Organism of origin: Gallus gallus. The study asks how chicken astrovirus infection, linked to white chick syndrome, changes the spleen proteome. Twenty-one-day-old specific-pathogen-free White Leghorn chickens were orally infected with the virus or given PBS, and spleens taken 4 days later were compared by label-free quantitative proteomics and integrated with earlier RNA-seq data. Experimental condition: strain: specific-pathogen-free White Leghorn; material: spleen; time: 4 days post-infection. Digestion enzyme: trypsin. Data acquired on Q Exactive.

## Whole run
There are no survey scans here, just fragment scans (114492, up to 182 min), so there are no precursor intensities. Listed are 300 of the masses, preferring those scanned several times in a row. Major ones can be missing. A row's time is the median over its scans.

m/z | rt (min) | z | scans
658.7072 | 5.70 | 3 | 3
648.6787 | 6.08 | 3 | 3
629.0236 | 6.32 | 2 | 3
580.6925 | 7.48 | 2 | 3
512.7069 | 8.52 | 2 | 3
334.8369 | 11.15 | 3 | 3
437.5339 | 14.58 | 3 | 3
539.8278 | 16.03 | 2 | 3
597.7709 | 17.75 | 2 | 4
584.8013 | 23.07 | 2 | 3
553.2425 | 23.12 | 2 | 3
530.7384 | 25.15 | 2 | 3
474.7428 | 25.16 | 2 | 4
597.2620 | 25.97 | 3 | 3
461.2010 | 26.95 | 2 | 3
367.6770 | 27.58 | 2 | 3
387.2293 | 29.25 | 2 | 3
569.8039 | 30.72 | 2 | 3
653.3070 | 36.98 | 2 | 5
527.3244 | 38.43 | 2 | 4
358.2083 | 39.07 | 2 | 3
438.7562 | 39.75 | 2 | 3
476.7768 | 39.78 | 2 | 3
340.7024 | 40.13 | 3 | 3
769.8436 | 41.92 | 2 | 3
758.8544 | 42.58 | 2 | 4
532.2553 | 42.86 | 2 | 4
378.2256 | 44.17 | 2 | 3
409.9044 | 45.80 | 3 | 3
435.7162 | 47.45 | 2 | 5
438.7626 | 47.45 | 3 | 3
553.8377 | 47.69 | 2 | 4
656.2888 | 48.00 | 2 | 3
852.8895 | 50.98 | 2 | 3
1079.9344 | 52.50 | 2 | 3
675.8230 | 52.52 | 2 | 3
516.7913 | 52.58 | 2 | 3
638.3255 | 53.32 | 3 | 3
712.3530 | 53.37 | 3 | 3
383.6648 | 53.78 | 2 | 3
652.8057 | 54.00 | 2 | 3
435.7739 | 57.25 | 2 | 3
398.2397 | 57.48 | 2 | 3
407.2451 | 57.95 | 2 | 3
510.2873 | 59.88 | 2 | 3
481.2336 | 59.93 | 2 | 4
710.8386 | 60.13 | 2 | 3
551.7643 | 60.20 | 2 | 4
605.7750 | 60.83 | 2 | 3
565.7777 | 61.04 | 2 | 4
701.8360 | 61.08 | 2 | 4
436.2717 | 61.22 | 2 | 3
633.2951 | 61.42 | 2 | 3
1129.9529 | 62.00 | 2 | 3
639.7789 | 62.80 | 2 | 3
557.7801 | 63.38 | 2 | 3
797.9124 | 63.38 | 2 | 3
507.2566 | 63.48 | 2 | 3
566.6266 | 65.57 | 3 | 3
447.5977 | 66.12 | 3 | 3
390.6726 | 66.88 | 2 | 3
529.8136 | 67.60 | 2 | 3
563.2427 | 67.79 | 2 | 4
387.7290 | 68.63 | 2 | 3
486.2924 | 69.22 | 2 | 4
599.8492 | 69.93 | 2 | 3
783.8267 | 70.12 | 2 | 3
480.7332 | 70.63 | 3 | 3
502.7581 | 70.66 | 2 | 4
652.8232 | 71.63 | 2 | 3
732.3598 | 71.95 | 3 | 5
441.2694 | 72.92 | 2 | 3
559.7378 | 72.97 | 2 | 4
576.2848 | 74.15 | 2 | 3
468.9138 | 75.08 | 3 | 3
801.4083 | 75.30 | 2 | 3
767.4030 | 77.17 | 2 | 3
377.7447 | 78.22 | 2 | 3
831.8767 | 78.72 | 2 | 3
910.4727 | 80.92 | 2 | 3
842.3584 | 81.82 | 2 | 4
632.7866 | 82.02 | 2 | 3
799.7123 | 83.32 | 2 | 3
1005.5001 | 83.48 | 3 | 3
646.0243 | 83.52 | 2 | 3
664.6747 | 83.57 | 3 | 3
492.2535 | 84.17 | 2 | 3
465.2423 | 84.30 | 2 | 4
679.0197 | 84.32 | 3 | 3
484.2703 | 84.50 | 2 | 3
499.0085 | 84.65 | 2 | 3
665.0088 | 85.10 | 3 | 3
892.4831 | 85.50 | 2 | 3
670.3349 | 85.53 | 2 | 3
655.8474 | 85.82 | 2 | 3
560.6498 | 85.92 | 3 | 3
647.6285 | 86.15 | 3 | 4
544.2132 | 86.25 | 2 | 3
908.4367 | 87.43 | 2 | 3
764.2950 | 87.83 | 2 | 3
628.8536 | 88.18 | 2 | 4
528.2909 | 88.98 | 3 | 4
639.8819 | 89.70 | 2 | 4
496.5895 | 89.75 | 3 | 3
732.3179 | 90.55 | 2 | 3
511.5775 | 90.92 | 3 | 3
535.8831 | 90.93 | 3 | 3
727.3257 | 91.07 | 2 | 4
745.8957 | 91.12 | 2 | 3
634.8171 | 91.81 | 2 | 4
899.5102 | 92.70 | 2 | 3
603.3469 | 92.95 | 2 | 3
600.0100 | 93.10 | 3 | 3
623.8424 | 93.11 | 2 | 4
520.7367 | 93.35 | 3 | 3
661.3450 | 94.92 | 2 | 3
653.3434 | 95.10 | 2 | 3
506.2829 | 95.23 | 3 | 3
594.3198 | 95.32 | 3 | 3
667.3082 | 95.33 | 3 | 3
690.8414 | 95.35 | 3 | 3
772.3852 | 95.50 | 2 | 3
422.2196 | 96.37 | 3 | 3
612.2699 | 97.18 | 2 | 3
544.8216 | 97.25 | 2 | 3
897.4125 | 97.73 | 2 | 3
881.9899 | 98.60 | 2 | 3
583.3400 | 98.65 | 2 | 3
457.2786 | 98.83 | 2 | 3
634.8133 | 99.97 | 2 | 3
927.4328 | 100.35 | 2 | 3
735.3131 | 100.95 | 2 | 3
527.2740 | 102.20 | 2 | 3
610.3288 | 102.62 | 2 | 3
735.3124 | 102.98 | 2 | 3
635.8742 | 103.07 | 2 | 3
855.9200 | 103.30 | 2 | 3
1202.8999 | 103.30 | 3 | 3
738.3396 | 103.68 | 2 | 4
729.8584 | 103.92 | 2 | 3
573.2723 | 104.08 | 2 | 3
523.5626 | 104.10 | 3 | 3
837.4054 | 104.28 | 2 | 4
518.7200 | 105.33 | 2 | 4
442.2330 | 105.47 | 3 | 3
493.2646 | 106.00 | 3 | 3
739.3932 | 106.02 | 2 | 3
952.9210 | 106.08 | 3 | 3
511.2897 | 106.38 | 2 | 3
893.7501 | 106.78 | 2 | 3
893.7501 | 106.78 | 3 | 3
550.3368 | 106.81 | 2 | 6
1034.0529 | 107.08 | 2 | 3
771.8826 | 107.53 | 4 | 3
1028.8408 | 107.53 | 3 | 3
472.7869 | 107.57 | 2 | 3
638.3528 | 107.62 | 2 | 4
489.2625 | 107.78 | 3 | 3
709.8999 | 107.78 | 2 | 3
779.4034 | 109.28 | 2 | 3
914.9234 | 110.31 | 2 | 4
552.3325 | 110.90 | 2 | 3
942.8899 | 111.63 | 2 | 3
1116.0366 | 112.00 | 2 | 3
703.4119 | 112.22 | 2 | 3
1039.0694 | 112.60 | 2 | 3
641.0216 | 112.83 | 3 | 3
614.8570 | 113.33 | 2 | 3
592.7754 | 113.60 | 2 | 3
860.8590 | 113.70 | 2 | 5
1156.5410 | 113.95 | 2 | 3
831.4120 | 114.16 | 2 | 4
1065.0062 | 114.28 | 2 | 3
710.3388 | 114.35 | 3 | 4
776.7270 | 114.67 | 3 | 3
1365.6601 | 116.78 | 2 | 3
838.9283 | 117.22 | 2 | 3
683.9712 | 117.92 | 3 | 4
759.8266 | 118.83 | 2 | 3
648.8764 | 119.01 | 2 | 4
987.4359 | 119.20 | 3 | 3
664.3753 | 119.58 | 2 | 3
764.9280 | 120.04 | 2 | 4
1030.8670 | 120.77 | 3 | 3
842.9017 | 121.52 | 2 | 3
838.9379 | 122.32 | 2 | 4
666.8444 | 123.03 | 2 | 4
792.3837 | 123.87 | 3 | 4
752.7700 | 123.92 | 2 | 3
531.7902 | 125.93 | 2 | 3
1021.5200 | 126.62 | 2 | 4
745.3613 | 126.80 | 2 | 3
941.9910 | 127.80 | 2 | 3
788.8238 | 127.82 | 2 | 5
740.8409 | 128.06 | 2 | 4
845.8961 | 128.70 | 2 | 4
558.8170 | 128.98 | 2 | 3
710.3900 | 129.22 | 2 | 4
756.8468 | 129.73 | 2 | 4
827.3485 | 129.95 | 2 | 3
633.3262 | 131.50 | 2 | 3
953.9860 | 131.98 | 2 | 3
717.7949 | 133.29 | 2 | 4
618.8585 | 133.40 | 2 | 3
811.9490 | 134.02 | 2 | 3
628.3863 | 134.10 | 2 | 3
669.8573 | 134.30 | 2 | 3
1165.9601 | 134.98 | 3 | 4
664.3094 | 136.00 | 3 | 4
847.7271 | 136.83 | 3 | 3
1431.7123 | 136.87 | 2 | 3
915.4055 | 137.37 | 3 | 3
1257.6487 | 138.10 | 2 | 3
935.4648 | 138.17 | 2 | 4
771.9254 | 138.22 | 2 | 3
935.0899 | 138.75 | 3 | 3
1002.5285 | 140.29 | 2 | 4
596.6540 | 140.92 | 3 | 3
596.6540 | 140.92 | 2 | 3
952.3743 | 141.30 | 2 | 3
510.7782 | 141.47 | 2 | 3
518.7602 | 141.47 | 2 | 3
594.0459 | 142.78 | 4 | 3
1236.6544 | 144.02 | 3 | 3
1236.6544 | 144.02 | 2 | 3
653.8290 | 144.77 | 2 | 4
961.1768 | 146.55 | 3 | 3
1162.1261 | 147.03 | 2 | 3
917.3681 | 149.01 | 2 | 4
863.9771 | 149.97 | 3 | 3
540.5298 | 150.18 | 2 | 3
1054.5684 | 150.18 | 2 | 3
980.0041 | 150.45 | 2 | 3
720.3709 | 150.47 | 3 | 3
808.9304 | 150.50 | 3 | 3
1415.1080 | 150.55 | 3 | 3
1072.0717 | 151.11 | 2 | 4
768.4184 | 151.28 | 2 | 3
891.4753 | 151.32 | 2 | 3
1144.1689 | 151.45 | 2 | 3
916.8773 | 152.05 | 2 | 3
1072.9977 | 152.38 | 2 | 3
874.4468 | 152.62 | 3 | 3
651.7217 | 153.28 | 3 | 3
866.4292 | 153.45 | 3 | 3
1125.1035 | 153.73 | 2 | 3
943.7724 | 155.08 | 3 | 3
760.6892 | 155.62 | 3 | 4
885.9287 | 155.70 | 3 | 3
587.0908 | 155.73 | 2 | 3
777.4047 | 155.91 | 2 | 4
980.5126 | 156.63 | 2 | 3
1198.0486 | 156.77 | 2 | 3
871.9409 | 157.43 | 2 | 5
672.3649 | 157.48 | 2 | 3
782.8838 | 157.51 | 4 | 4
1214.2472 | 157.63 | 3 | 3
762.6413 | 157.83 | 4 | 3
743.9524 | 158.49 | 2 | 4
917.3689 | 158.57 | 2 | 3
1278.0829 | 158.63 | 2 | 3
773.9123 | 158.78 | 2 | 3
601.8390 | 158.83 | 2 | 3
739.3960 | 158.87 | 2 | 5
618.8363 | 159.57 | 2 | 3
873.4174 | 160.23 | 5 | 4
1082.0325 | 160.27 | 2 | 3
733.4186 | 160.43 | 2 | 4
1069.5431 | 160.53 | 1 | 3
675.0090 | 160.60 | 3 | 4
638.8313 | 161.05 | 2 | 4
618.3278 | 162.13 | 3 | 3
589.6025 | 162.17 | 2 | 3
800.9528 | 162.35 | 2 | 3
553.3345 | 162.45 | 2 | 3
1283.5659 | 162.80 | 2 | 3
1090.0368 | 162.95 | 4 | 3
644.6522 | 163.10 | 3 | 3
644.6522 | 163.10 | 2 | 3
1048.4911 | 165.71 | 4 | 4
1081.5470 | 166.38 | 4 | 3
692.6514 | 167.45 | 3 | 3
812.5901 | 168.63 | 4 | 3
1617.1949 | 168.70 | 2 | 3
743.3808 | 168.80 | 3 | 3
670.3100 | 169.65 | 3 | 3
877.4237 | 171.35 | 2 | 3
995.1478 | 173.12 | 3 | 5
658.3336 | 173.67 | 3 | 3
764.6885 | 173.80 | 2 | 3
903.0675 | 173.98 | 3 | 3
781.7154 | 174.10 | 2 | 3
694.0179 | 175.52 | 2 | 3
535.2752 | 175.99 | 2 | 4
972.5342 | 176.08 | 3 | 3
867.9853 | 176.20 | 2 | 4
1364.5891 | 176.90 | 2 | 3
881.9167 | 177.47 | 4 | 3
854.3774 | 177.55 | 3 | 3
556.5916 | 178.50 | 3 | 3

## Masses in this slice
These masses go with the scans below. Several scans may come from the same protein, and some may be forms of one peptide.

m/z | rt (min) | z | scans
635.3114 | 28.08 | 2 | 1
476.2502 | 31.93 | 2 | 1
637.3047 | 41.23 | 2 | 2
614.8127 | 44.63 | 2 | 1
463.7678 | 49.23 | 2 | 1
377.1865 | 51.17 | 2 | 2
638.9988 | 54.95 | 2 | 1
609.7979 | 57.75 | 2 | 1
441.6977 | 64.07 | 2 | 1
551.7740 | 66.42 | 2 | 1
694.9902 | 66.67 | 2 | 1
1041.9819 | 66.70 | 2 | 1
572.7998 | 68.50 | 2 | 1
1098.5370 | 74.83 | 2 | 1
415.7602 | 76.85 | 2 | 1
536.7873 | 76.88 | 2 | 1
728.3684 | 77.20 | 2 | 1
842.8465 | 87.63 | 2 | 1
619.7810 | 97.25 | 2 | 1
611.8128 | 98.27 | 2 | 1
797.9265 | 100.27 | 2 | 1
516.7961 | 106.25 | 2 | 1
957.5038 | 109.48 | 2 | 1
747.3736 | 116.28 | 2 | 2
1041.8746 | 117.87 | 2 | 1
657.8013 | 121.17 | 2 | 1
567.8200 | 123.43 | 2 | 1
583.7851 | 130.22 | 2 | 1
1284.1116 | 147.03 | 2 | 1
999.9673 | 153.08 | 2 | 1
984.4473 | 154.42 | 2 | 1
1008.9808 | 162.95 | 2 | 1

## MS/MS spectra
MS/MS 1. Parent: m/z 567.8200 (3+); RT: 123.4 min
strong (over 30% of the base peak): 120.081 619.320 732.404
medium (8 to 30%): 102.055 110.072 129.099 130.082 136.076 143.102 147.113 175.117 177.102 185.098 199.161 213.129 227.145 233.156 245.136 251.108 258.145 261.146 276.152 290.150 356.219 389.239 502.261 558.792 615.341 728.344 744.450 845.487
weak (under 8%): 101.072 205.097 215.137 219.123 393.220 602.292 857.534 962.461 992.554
What each peak is: no assignments
Best candidate: unidentified
A peptide near this m/z would explain some peaks: AAFILPEFAR (2+, m/z 567.82): 175.117 = y1; 290.150 = b3; 619.320 = y5; 732.404 = y6; 845.487 = y7; 992.554 = y8

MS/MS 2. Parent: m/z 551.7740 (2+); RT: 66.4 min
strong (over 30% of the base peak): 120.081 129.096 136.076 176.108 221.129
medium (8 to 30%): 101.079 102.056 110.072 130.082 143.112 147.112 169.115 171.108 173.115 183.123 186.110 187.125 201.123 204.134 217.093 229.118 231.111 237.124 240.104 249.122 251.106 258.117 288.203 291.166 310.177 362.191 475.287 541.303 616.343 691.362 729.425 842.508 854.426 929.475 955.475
What each peak is: 102.056 = imm. E; 120.081 = imm. F; 136.076 = imm. Y; 147.112 = y1; 204.134 = y2; 221.129 = a2; 231.111 = b2-H2O; 249.122 = b2; 291.166 = y3; 475.287 = y5; 691.362 = y7; 854.426 = y8; 955.475 = y9
Best candidate: FTYSELASGK
Posterior probability: 99%

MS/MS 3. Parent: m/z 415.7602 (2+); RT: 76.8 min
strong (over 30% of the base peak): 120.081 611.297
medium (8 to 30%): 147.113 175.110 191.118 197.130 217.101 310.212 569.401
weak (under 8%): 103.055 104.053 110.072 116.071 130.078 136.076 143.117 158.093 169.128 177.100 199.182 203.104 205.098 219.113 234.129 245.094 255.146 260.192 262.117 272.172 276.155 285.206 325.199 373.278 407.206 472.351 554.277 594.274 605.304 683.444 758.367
What each peak is: 120.081 = imm. F; 147.113 = y1; 197.130 = int PV; 245.094 = b2-NH3; 260.192 = y2; 262.117 = b2; 285.206 = y5++; 310.212 = int PVL; 373.278 = y3; 472.351 = y4; 569.401 = y5; 683.444 = y6
Best candidate: FNPVLLK
Posterior probability: 99%

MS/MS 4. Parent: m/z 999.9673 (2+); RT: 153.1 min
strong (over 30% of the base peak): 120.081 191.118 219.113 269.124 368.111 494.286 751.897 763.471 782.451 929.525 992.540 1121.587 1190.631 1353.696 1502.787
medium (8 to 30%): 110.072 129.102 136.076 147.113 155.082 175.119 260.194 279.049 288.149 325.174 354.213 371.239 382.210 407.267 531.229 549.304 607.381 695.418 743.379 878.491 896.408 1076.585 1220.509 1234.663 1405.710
What each peak is: 120.081 = imm. F; 129.102 = y1-H2O; 147.113 = y1; 155.082 = int PG; 191.118 = a2; 219.113 = b2; 260.194 = y2; 269.124 = int PGN; 279.049 = int C[Methylthio]E; 368.111 = b3; 382.210 = int PGNI; 407.267 = y3; 607.381 = y5; 743.379 = y14-NH3++; 751.897 = y14++; 763.471 = y7; 878.491 = y8; 992.540 = y9; 1121.587 = y10; 1234.663 = y11; 1502.787 = y14
Best candidate: AFC[Methylthio]EPGNIENN[Deamidated]GVLSFIK
Posterior probability: 98%

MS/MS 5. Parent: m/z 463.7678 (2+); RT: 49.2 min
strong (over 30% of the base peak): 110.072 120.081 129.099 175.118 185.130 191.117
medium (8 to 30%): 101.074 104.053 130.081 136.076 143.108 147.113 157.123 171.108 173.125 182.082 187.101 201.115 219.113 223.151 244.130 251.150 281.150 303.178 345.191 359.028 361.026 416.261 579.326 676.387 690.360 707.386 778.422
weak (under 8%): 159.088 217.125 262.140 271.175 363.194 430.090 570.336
What each peak is: 110.072 = imm. H; 147.113 = y1; 244.130 = y2-H2O; 251.150 = b2; 262.140 = y2; 676.387 = y6
Best candidate: HLLSLTDK
Posterior probability: 99%

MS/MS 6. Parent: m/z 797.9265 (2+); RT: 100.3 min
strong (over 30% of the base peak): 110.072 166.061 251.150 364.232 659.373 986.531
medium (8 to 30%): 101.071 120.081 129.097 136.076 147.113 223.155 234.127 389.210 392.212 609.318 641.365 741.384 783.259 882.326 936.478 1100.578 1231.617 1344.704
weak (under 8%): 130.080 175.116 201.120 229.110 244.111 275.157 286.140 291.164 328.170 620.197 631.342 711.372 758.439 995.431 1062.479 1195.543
What each peak is: 110.072 = imm. H; 147.113 = y1; 223.155 = a2; 251.150 = b2; 291.164 = y3; 328.170 = int PMV; 364.232 = b3; 392.212 = y4; 609.318 = b5; 641.365 = y7-H2O; 659.373 = y7; 741.384 = y14++; 758.439 = y8; 936.478 = b8; 986.531 = y10; 1100.578 = y11; 1231.617 = y12; 1344.704 = y13
Best candidate: IHLMNPMVPGLTGSK
Posterior probability: 99%
Probable co-eluting peptide: HFDC[Methylthio]AYVYQNENEVGEGIQK (3+, m/z 797.01): 620.197 = b5; 631.342 = y6; 783.259 = b6; 882.326 = b7

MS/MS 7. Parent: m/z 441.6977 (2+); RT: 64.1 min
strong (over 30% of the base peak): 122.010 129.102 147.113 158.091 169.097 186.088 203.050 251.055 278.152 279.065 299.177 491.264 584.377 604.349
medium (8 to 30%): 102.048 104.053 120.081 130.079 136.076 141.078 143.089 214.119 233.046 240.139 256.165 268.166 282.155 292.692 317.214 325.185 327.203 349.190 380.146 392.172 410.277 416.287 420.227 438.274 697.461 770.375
What each peak is: 104.053 = imm. M; 122.010 = a1; 129.102 = y1-H2O; 147.113 = y1; 214.119 = int AAA; 256.165 = int LAA; 278.152 = y2; 327.203 = int LAAA; 349.190 = y3; 420.227 = y4; 491.264 = y5; 604.349 = y6
Best candidate: C[Methylthio]ELAAAMK
Posterior probability: 99%

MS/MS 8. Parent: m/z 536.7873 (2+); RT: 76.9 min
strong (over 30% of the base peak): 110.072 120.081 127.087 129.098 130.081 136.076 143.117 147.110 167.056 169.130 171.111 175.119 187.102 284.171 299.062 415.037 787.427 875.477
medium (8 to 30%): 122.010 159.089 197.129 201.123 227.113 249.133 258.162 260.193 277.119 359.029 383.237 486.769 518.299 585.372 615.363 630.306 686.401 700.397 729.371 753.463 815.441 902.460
What each peak is: 110.072 = imm. H; 143.117 = a2; 171.111 = b2; 284.171 = y2; 383.237 = y3; 753.463 = y7; 902.460 = y8
Best candidate: GLC[Methylthio]GTVLVHK
Posterior probability: 90%

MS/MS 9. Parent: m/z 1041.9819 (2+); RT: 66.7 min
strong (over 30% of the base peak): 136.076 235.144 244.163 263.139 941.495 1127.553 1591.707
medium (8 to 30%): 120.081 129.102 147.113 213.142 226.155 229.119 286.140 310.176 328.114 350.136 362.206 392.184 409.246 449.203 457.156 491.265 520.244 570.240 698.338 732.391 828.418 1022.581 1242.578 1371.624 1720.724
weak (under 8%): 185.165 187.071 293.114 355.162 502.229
What each peak is: 129.102 = y1-H2O; 136.076 = imm. Y; 147.113 = y1; 187.071 = int EG; 226.155 = y2-H2O; 229.119 = int VE; 235.144 = a2; 244.163 = y2; 263.139 = b2; 286.140 = int VEG; 293.114 = int YE; 328.114 = int PDD; 350.136 = int EGY; 362.206 = b3; 449.203 = int YVEG; 457.156 = int EPDD; 570.240 = int PDDEL; 698.338 = int PDDELK; 941.495 = y8; 1127.553 = y10; 1242.578 = y11; 1371.624 = y12; 1591.707 = y14; 1720.724 = y15
Best candidate: VYVEGYEDGEPDDELKPK picked at isotope +1
Posterior probability: 99%

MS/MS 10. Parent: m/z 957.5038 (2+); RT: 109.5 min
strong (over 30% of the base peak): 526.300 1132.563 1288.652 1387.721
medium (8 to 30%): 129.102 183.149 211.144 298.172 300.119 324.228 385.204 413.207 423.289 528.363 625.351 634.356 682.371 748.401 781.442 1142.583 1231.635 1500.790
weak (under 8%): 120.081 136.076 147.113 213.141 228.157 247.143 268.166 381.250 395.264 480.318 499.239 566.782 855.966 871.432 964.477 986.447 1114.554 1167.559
What each peak is: 120.081 = imm. F; 129.102 = y1-H2O; 147.113 = y1; 183.149 = int PL-CO; 211.144 = int PL; 268.166 = int VPA; 300.119 = b3; 324.228 = int PLL; 413.207 = b4; 480.318 = int PLLVG; 566.782 = y10++; 625.351 = b6; 634.356 = y5; 682.371 = b7; 748.401 = y6; 781.442 = b8; 855.966 = y16++; 964.477 = y8; 1114.554 = y10-H2O; 1132.563 = y10; 1231.635 = y11; 1288.652 = y12; 1387.721 = y13; 1500.790 = y14
Best candidate: SDPLLVGVPASENPFKDK picked at isotope +1
Posterior probability: 99%

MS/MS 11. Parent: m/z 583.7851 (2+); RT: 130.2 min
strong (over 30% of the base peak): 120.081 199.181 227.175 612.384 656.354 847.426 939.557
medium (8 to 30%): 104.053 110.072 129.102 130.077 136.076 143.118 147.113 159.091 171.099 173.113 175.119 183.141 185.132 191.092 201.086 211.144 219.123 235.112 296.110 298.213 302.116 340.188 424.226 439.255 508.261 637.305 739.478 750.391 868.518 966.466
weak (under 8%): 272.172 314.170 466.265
What each peak is: 104.053 = imm. M; 129.102 = y1-H2O; 147.113 = y1; 296.110 = y2; 302.116 = b3-H2O; 424.226 = y7++; 508.261 = y4; 637.305 = y5; 750.391 = y6
Best candidate: MSTPIEVLC[Methylthio]K
Posterior probability: 99%

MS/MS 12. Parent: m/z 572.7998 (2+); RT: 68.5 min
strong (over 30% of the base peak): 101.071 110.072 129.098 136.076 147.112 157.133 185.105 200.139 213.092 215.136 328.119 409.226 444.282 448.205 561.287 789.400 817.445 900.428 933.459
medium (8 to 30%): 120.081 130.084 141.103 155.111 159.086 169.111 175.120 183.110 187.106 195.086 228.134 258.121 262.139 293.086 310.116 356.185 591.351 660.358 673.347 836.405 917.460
What each peak is: 101.071 = imm. Q; 130.084 = y1-NH3; 147.112 = y1; 200.139 = a2; 228.134 = b2; 262.139 = y2; 448.205 = y4; 561.287 = y5; 660.358 = y6; 789.400 = y7; 900.428 = y8-NH3; 917.460 = y8
Best candidate: NLQEVLGEDK
Posterior probability: 90%

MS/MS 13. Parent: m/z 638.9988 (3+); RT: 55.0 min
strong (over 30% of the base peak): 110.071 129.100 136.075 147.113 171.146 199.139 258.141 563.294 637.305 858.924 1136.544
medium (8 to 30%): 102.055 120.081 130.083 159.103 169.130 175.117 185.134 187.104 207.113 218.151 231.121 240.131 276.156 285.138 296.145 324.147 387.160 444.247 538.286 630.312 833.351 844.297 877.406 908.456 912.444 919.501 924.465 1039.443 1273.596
What each peak is: 102.055 = imm. E; 110.071 = imm. H; 136.075 = imm. Y; 147.113 = y1; 171.146 = a2; 258.141 = y2-H2O; 276.156 = y2; 444.247 = int SVEK; 538.286 = y4; 637.305 = y11++; 858.924 = y15++; 908.456 = y16++; 924.465 = y8; 1136.544 = y10; 1273.596 = y11
Best candidate: VVSVEKHPDADSLYVEK
Posterior probability: 99%

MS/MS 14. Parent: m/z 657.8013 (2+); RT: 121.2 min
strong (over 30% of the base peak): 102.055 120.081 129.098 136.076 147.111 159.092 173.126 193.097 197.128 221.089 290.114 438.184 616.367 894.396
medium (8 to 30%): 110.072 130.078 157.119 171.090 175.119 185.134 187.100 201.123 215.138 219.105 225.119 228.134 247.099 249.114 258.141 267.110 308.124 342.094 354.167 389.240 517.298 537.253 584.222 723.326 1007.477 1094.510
What each peak is: 136.076 = imm. Y; 147.111 = y1; 159.092 = imm. W; 193.097 = a2; 201.123 = y2-NH3; 221.089 = b2; 290.114 = b3-H2O; 308.124 = b3; 438.184 = y4; 537.253 = y5; 723.326 = y6; 894.396 = y8; 1007.477 = y9; 1094.510 = y10
Best candidate: GYSLGNWVC[Methylthio]AAK
Posterior probability: 99%

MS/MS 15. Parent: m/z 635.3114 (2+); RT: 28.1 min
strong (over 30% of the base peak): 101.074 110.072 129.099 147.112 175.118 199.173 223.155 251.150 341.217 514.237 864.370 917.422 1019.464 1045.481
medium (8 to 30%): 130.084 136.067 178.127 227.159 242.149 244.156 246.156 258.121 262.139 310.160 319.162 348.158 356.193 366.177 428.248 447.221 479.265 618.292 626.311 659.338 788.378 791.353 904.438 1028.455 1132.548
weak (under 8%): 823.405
What each peak is: 110.072 = imm. H; 130.084 = y1-NH3; 147.112 = y1; 223.155 = a2; 251.150 = b2; 262.139 = y2; 319.162 = y3; 366.177 = b3; 447.221 = y4; 479.265 = b4; 791.353 = y7; 904.438 = y8; 1019.464 = y9; 1132.548 = y10
Best candidate: HLDISQEQGDK
Posterior probability: 90%

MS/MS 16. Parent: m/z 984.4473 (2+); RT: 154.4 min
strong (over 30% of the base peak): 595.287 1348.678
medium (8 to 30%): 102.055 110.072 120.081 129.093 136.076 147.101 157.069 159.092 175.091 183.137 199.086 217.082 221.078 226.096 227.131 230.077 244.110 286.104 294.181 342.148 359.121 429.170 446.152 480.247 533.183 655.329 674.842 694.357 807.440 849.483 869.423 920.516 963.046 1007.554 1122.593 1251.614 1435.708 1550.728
What each peak is: 102.055 = imm. E; 120.081 = imm. F; 159.092 = imm. W; 217.082 = int SE; 230.077 = int ND; 286.104 = b3-H2O; 294.181 = y2; 359.121 = int END; 446.152 = int SEND; 533.183 = b5; 595.287 = y4; 655.329 = int PEDSLL; 674.842 = y11++; 694.357 = y5; 807.440 = y6; 920.516 = y7; 1007.554 = y8; 1251.614 = y10; 1348.678 = y11; 1435.708 = y12; 1550.728 = y13
Best candidate: SSENDSPEDSLLVDWFK
Posterior probability: 99%

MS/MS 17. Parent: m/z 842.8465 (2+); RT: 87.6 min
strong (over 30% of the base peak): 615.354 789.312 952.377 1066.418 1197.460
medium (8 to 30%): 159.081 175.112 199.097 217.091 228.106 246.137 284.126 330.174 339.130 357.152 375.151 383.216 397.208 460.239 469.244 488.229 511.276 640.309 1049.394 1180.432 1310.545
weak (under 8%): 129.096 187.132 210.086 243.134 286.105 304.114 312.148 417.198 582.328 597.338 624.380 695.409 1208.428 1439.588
What each peak is: 243.134 = int EL; 286.105 = int SSE-H2O; 304.114 = int SSE; 375.151 = b4; 383.216 = y3; 417.198 = int SSEL; 511.276 = y4; 789.312 = y6; 952.377 = y7; 1049.394 = y8-NH3; 1066.418 = y8; 1180.432 = y9-NH3; 1197.460 = y9; 1310.545 = y10; 1439.588 = y11
Best candidate: ASSELMNYC[Methylthio]EQHAR
Posterior probability: 99%

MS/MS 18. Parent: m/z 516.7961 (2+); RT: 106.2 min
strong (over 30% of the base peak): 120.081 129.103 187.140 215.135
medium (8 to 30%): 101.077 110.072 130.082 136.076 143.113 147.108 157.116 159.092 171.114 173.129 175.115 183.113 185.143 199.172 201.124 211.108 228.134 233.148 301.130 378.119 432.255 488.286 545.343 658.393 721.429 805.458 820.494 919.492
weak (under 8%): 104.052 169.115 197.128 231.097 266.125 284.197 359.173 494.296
What each peak is: 120.081 = imm. F; 211.108 = b2-NH3; 228.134 = b2; 488.286 = y4; 658.393 = y6; 805.458 = y7; 919.492 = y8
Best candidate: LNFGLALER
Posterior probability: 99%

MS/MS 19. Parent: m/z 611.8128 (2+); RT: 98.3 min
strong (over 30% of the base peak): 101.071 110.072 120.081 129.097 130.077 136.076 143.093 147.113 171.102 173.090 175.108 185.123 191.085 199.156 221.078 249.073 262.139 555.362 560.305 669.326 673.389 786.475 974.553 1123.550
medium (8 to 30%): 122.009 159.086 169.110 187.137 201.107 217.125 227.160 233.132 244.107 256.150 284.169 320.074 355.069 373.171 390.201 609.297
What each peak is: 101.071 = imm. Q; 147.113 = y1; 221.078 = a2; 249.073 = b2; 262.139 = y2; 373.171 = y3-NH3; 390.201 = y3; 560.305 = y5; 673.389 = y6; 786.475 = y7; 974.553 = y9; 1123.550 = y10
Best candidate: VC[Methylthio]STLLGLQDK
Posterior probability: 99%

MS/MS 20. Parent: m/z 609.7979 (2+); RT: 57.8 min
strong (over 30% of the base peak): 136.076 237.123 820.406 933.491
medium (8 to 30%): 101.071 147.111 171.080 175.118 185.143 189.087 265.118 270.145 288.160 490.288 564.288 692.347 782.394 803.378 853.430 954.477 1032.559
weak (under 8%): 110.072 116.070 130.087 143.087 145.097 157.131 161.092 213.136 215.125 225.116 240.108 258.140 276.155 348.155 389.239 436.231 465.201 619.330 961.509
What each peak is: 130.087 = y1-NH3; 136.076 = imm. Y; 147.111 = y1; 237.123 = a2; 265.118 = b2; 276.155 = y2; 348.155 = b3-H2O; 389.239 = y3; 465.201 = int TAYE; 490.288 = y4; 619.330 = y5; 782.394 = y6; 853.430 = y7; 954.477 = y8
Best candidate: TYTAYETLEK
Posterior probability: 99%

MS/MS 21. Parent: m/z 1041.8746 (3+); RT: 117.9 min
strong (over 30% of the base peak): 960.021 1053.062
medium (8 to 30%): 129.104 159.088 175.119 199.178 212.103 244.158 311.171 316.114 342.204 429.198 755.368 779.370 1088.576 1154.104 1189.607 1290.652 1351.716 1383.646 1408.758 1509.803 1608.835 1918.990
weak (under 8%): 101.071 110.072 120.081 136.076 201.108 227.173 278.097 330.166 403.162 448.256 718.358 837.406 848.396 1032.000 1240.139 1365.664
What each peak is: 101.071 = imm. Q; 129.104 = y1-H2O; 199.178 = a2; 212.103 = int PN; 227.173 = b2; 311.171 = int PNV; 316.114 = int DAE; 342.204 = b3; 429.198 = int IDAE; 960.021 = y19++; 1053.062 = y20++; 1088.576 = y21++; 1154.104 = y22++; 1189.607 = y23++; 1240.139 = y24++; 1290.652 = y25++; 1351.716 = y13; 1408.758 = y14; 1509.803 = y15
Best candidate: LIDAETTAMAWPNVVTGPATSQRPEVAAPK picked at isotope +2
Posterior probability: 90%

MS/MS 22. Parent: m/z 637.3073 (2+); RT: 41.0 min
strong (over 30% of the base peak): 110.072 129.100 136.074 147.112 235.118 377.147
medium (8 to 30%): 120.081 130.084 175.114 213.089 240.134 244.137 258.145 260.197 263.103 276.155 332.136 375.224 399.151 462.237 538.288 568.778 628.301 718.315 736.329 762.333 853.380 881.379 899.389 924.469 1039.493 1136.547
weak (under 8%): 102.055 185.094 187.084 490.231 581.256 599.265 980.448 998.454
Against scan 13, the neutral mass is about 641.37 Da lighter. The peaks in common include scan 13's y1, y2, y4, y8 and y10.
What each peak is: 102.055 = imm. E; 110.072 = imm. H; 129.100 = y1-H2O; 130.084 = y1-NH3; 136.074 = imm. Y; 147.112 = y1; 235.118 = b2; 258.145 = y2-H2O; 276.155 = y2; 332.136 = b3-H2O; 375.224 = y3; 399.151 = int PDAD; 538.288 = y4; 568.778 = y10++; 599.265 = int PDADSL; 628.301 = precursor-H2O++; 718.315 = b7-H2O; 736.329 = b7; 881.379 = b8-H2O; 899.389 = b8; 924.469 = y8; 980.448 = b9-H2O; 998.454 = b9; 1039.493 = y9; 1136.547 = y10
Best candidate: HPDADSLYVEK
Posterior probability: 99%

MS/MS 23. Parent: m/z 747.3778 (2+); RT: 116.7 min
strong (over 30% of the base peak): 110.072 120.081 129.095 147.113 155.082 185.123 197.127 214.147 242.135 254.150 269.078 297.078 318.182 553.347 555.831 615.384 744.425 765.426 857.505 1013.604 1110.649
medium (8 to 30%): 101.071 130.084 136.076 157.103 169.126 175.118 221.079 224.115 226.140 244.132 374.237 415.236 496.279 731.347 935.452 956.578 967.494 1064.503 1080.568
What each peak is: 101.071 = imm. Q; 120.081 = imm. F; 147.113 = y1; 155.082 = int PG; 254.150 = int PGV; 269.078 = a2; 297.078 = b2; 374.237 = y3; 496.279 = int PGVIE; 555.831 = y10++; 615.384 = y5; 744.425 = y6; 857.505 = y7; 956.578 = y8; 1013.604 = y9; 1110.649 = y10
Best candidate: C[Methylthio]FSPGVIEIQNIK
Posterior probability: 99%

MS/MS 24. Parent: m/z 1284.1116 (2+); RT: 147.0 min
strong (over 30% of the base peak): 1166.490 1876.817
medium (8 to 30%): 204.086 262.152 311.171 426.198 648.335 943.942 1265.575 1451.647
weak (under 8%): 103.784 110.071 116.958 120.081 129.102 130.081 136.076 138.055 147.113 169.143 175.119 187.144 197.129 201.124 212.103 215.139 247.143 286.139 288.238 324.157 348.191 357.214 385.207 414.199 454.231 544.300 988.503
What each peak is: 120.081 = imm. F; 175.119 = y1; 187.144 = a2; 197.129 = b2-H2O; 212.103 = int PN; 215.139 = b2; 262.152 = y2; 311.171 = int PNV; 426.198 = int PNVD; 544.300 = b5; 1166.490 = y11; 1265.575 = y12; 1451.647 = y14; 1876.817 = y18
Best candidate: TILDTFPNVDSVVPGTC[Methylthio]IGNTDSR
Posterior probability: 90%

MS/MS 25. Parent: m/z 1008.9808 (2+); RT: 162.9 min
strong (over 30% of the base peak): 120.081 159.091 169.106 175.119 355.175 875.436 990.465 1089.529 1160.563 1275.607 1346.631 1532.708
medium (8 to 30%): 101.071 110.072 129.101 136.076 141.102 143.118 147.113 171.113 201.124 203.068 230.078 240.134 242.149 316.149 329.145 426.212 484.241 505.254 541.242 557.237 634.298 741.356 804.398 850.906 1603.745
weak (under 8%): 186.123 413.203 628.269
What each peak is: 101.071 = imm. Q; 143.118 = int AV-CO; 159.091 = imm. W; 171.113 = int AV; 175.119 = y1; 203.068 = b2; 242.149 = int AGI; 316.149 = b3; 355.175 = int PAW; 413.203 = b4; 426.212 = int PAWA; 484.241 = b5; 505.254 = y4; 541.242 = int PAWAD; 634.298 = y5; 741.356 = b7; 804.398 = y7; 850.906 = y16++; 875.436 = y8; 990.465 = y9; 1089.529 = y10; 1160.563 = y11; 1275.607 = y12; 1346.631 = y13; 1532.708 = y14; 1603.745 = y15
Best candidate: SDLPAWADAVDAGIEAMQR picked at isotope +1
Posterior probability: 99%

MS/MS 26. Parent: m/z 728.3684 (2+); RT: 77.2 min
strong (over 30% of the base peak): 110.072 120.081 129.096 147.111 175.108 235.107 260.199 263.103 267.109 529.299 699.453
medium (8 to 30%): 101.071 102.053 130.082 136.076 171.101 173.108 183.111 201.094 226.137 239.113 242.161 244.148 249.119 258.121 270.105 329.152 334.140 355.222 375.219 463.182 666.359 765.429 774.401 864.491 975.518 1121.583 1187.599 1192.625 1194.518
What each peak is: 101.071 = imm. Q; 102.053 = imm. E; 110.072 = imm. H; 120.081 = imm. F; 147.111 = y1; 235.107 = a2; 260.199 = y2; 263.103 = b2; 334.140 = b3; 375.219 = y3; 463.182 = b4; 529.299 = y5; 666.359 = y6; 765.429 = y7; 864.491 = y8; 975.518 = y9-NH3; 1121.583 = y10; 1192.625 = y11
Best candidate: DFAEQVVHPGDLK picked at isotope +1
Posterior probability: 99%

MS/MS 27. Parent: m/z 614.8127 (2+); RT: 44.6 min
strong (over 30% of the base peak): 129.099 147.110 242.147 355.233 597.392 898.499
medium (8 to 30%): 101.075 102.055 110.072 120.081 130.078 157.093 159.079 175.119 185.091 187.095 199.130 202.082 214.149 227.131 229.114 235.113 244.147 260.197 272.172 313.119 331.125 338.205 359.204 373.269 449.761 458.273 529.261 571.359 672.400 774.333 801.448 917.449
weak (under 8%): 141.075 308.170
What each peak is: 102.055 = imm. E; 175.119 = y1; 202.082 = b2; 331.125 = b3; 359.204 = y3; 458.273 = y4; 571.359 = y5; 672.400 = y6; 801.448 = y7; 898.499 = y8
Best candidate: NSEPETIVPSR
Posterior probability: 99%

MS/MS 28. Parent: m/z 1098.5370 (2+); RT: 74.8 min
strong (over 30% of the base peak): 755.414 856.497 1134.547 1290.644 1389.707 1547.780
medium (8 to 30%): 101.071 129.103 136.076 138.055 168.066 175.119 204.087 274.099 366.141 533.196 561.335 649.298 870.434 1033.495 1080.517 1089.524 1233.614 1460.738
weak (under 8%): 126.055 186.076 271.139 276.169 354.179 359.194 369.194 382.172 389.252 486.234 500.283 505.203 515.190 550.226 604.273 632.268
What each peak is: no assignments
Best candidate: none found

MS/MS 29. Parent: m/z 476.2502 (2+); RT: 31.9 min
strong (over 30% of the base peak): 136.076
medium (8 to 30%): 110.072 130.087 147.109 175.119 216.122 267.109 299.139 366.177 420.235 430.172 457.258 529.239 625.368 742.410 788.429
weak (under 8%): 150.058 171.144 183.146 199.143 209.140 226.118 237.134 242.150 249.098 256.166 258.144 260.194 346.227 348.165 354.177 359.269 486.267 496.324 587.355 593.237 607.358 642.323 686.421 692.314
What each peak is: 110.072 = imm. H; 130.087 = y1-NH3; 136.076 = imm. Y; 209.140 = int HV-CO; 237.134 = int HV; 249.098 = int EH-H2O; 260.194 = y2; 267.109 = int EH; 299.139 = a2; 348.165 = int EHV-H2O; 359.269 = y3; 366.177 = int EHV; 430.172 = int YEH; 496.324 = y4; 529.239 = int YEHV; 593.237 = b4; 607.358 = y5-H2O; 625.368 = y5; 692.314 = b5; 788.429 = y6
Best candidate: YYEHVIK
Posterior probability: 99%

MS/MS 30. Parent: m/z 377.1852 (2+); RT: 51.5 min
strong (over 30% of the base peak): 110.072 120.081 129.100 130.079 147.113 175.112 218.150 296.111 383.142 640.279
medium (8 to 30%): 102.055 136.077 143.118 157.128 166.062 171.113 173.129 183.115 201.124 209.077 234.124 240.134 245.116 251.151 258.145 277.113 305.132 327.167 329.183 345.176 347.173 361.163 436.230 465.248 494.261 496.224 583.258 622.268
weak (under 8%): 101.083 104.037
What each peak is: 143.118 = a2; 147.113 = y1; 171.113 = b2; 240.134 = b3-H2O; 258.145 = b3; 296.111 = y2; 345.176 = int GSIS; 383.142 = y3; 496.224 = y4; 583.258 = y5; 622.268 = y6-H2O; 640.279 = y6
Best candidate: LGSISC[Methylthio]K
Posterior probability: 99%

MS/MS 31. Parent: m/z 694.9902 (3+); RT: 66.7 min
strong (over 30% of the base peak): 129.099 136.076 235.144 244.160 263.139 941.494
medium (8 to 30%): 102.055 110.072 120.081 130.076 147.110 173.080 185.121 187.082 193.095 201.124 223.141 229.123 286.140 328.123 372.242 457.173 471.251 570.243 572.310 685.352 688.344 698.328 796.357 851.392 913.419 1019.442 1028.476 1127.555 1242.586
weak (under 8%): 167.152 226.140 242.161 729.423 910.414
What each peak is: 102.055 = imm. E; 136.076 = imm. Y; 147.110 = y1; 235.144 = a2; 263.139 = b2; 286.140 = int VEG; 471.251 = y8++; 570.243 = int PDDEL; 796.357 = y14++; 910.414 = y16++; 941.494 = y8; 1127.555 = y10; 1242.586 = y11
Best candidate: VYVEGYEDGEPDDELKPK picked at isotope +1
Posterior probability: 90%

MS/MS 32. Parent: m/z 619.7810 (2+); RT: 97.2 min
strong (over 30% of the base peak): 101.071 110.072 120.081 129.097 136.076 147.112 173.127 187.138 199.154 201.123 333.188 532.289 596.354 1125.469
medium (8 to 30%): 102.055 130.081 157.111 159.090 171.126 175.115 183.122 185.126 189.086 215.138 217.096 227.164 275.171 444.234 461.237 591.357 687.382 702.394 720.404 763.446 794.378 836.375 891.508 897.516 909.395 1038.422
What each peak is: 101.071 = imm. Q; 102.055 = imm. E; 147.112 = y1; 159.090 = imm. W; 173.127 = a2; 201.123 = b2; 333.188 = y2; 532.289 = y4; 794.378 = y6; 909.395 = y7; 1125.469 = y9
Best candidate: ISEDC[Methylthio]IAQWK
Posterior probability: 99%
Probable co-eluting peptide: EIVHLQIGQC[Methylthio]GNQIGAK (3+, m/z 618.65): 275.171 = y3; 687.382 = y7; 720.404 = b6; 836.375 = y8

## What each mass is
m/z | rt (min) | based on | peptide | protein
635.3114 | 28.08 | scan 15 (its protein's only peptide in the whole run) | HLDISQEQGDK | GPSM1 (rests on one peptide)
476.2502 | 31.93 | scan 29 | YYEHVIK | YARS1
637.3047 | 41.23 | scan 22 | HPDADSLYVEK | YARS1
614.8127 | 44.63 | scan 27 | NSEPETIVPSR | YARS1
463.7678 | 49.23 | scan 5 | HLLSLTDK | ITGB5
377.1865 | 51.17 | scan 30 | LGSISC[Methylthio]K | YARS1
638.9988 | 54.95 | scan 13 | VVSVEKHPDADSLYVEK | YARS1
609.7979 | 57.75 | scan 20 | TYTAYETLEK | YARS1
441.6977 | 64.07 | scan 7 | C[Methylthio]ELAAAMK | LYZ
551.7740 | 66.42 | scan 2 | FTYSELASGK | ITGB5
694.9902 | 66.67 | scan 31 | VYVEGYEDGEPDDELKPK picked at isotope +1 | YARS1
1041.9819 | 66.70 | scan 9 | VYVEGYEDGEPDDELKPK picked at isotope +1 | YARS1
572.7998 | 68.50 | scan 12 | NLQEVLGEDK | YARS1
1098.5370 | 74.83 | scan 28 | unassigned | -
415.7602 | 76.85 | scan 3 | FNPVLLK | PM20D1
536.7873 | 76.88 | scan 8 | GLC[Methylthio]GTVLVHK | TKFC
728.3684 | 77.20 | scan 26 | DFAEQVVHPGDLK picked at isotope +1 | YARS1
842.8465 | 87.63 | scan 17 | ASSELMNYC[Methylthio]EQHAR | GNG7
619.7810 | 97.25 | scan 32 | ISEDC[Methylthio]IAQWK | YARS1
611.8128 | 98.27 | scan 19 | VC[Methylthio]STLLGLQDK | TKFC
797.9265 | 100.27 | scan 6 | IHLMNPMVPGLTGSK | YARS1
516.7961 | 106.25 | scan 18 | LNFGLALER | TKFC
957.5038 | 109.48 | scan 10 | SDPLLVGVPASENPFKDK picked at isotope +1 | GNG7
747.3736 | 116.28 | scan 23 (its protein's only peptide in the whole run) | C[Methylthio]FSPGVIEIQNIK | POLR1C (rests on one peptide)
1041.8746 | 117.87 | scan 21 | LIDAETTAMAWPNVVTGPATSQRPEVAAPK picked at isotope +2 | TKFC
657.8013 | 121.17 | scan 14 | GYSLGNWVC[Methylthio]AAK | LYZ
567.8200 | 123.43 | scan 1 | unassigned | -
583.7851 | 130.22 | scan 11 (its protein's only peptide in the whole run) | MSTPIEVLC[Methylthio]K | CSNK1E (rests on one peptide)
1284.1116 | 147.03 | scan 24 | TILDTFPNVDSVVPGTC[Methylthio]IGNTDSR | PM20D1
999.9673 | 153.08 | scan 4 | AFC[Methylthio]EPGNIENN[Deamidated]GVLSFIK | YARS1
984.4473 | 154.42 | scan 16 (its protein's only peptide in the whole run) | SSENDSPEDSLLVDWFK | MICALL1 (rests on one peptide)
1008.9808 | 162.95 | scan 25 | SDLPAWADAVDAGIEAMQR picked at isotope +1 | TKFC

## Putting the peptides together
- Scans 2 and 5: 2 peptides of Integrin beta (ITGB5, A0A8V0Z5G5). These scans cover residues 247-254 and 721-730 of its 826 residues.
- Scans 3 and 24: 2 peptides of N-fatty-acyl-amino acid synthase/hydrolase PM20D1 (PM20D1, Q5ZL18). These scans cover residues 428-451 and 463-469 of its 517 residues.
- Scans 4, 6, 9, 12, 13, 20, 22, 26, 27, 29, 30, 31 and 32: 12 peptides of Tyrosine--tRNA ligase, cytoplasmic (YARS1, Q5ZJ08). These scans cover residues 17-26, 96-102, 208-222, 248-265, 288-310, 356-366, 374-390, 466-483, 496-505 and 513-519 of its 527 residues.
- Scans 7 and 14: 2 peptides of Lysozyme C (LYZ, P00698). These scans cover residues 24-31 and 40-51 of its 147 residues.
- Scans 8, 18, 19, 21 and 25: 5 peptides of Triokinase/FMN cyclase (TKFC, A0A8V0ZBY4). These scans cover residues 117-125, 154-163, 327-356, 382-392 and 528-546 of its 638 residues.
- Scans 10 and 17: 2 peptides of Guanine nucleotide-binding protein subunit gamma (GNG7, A0A8V1AEY9). These scans cover residues 148-179 of its 185 residues.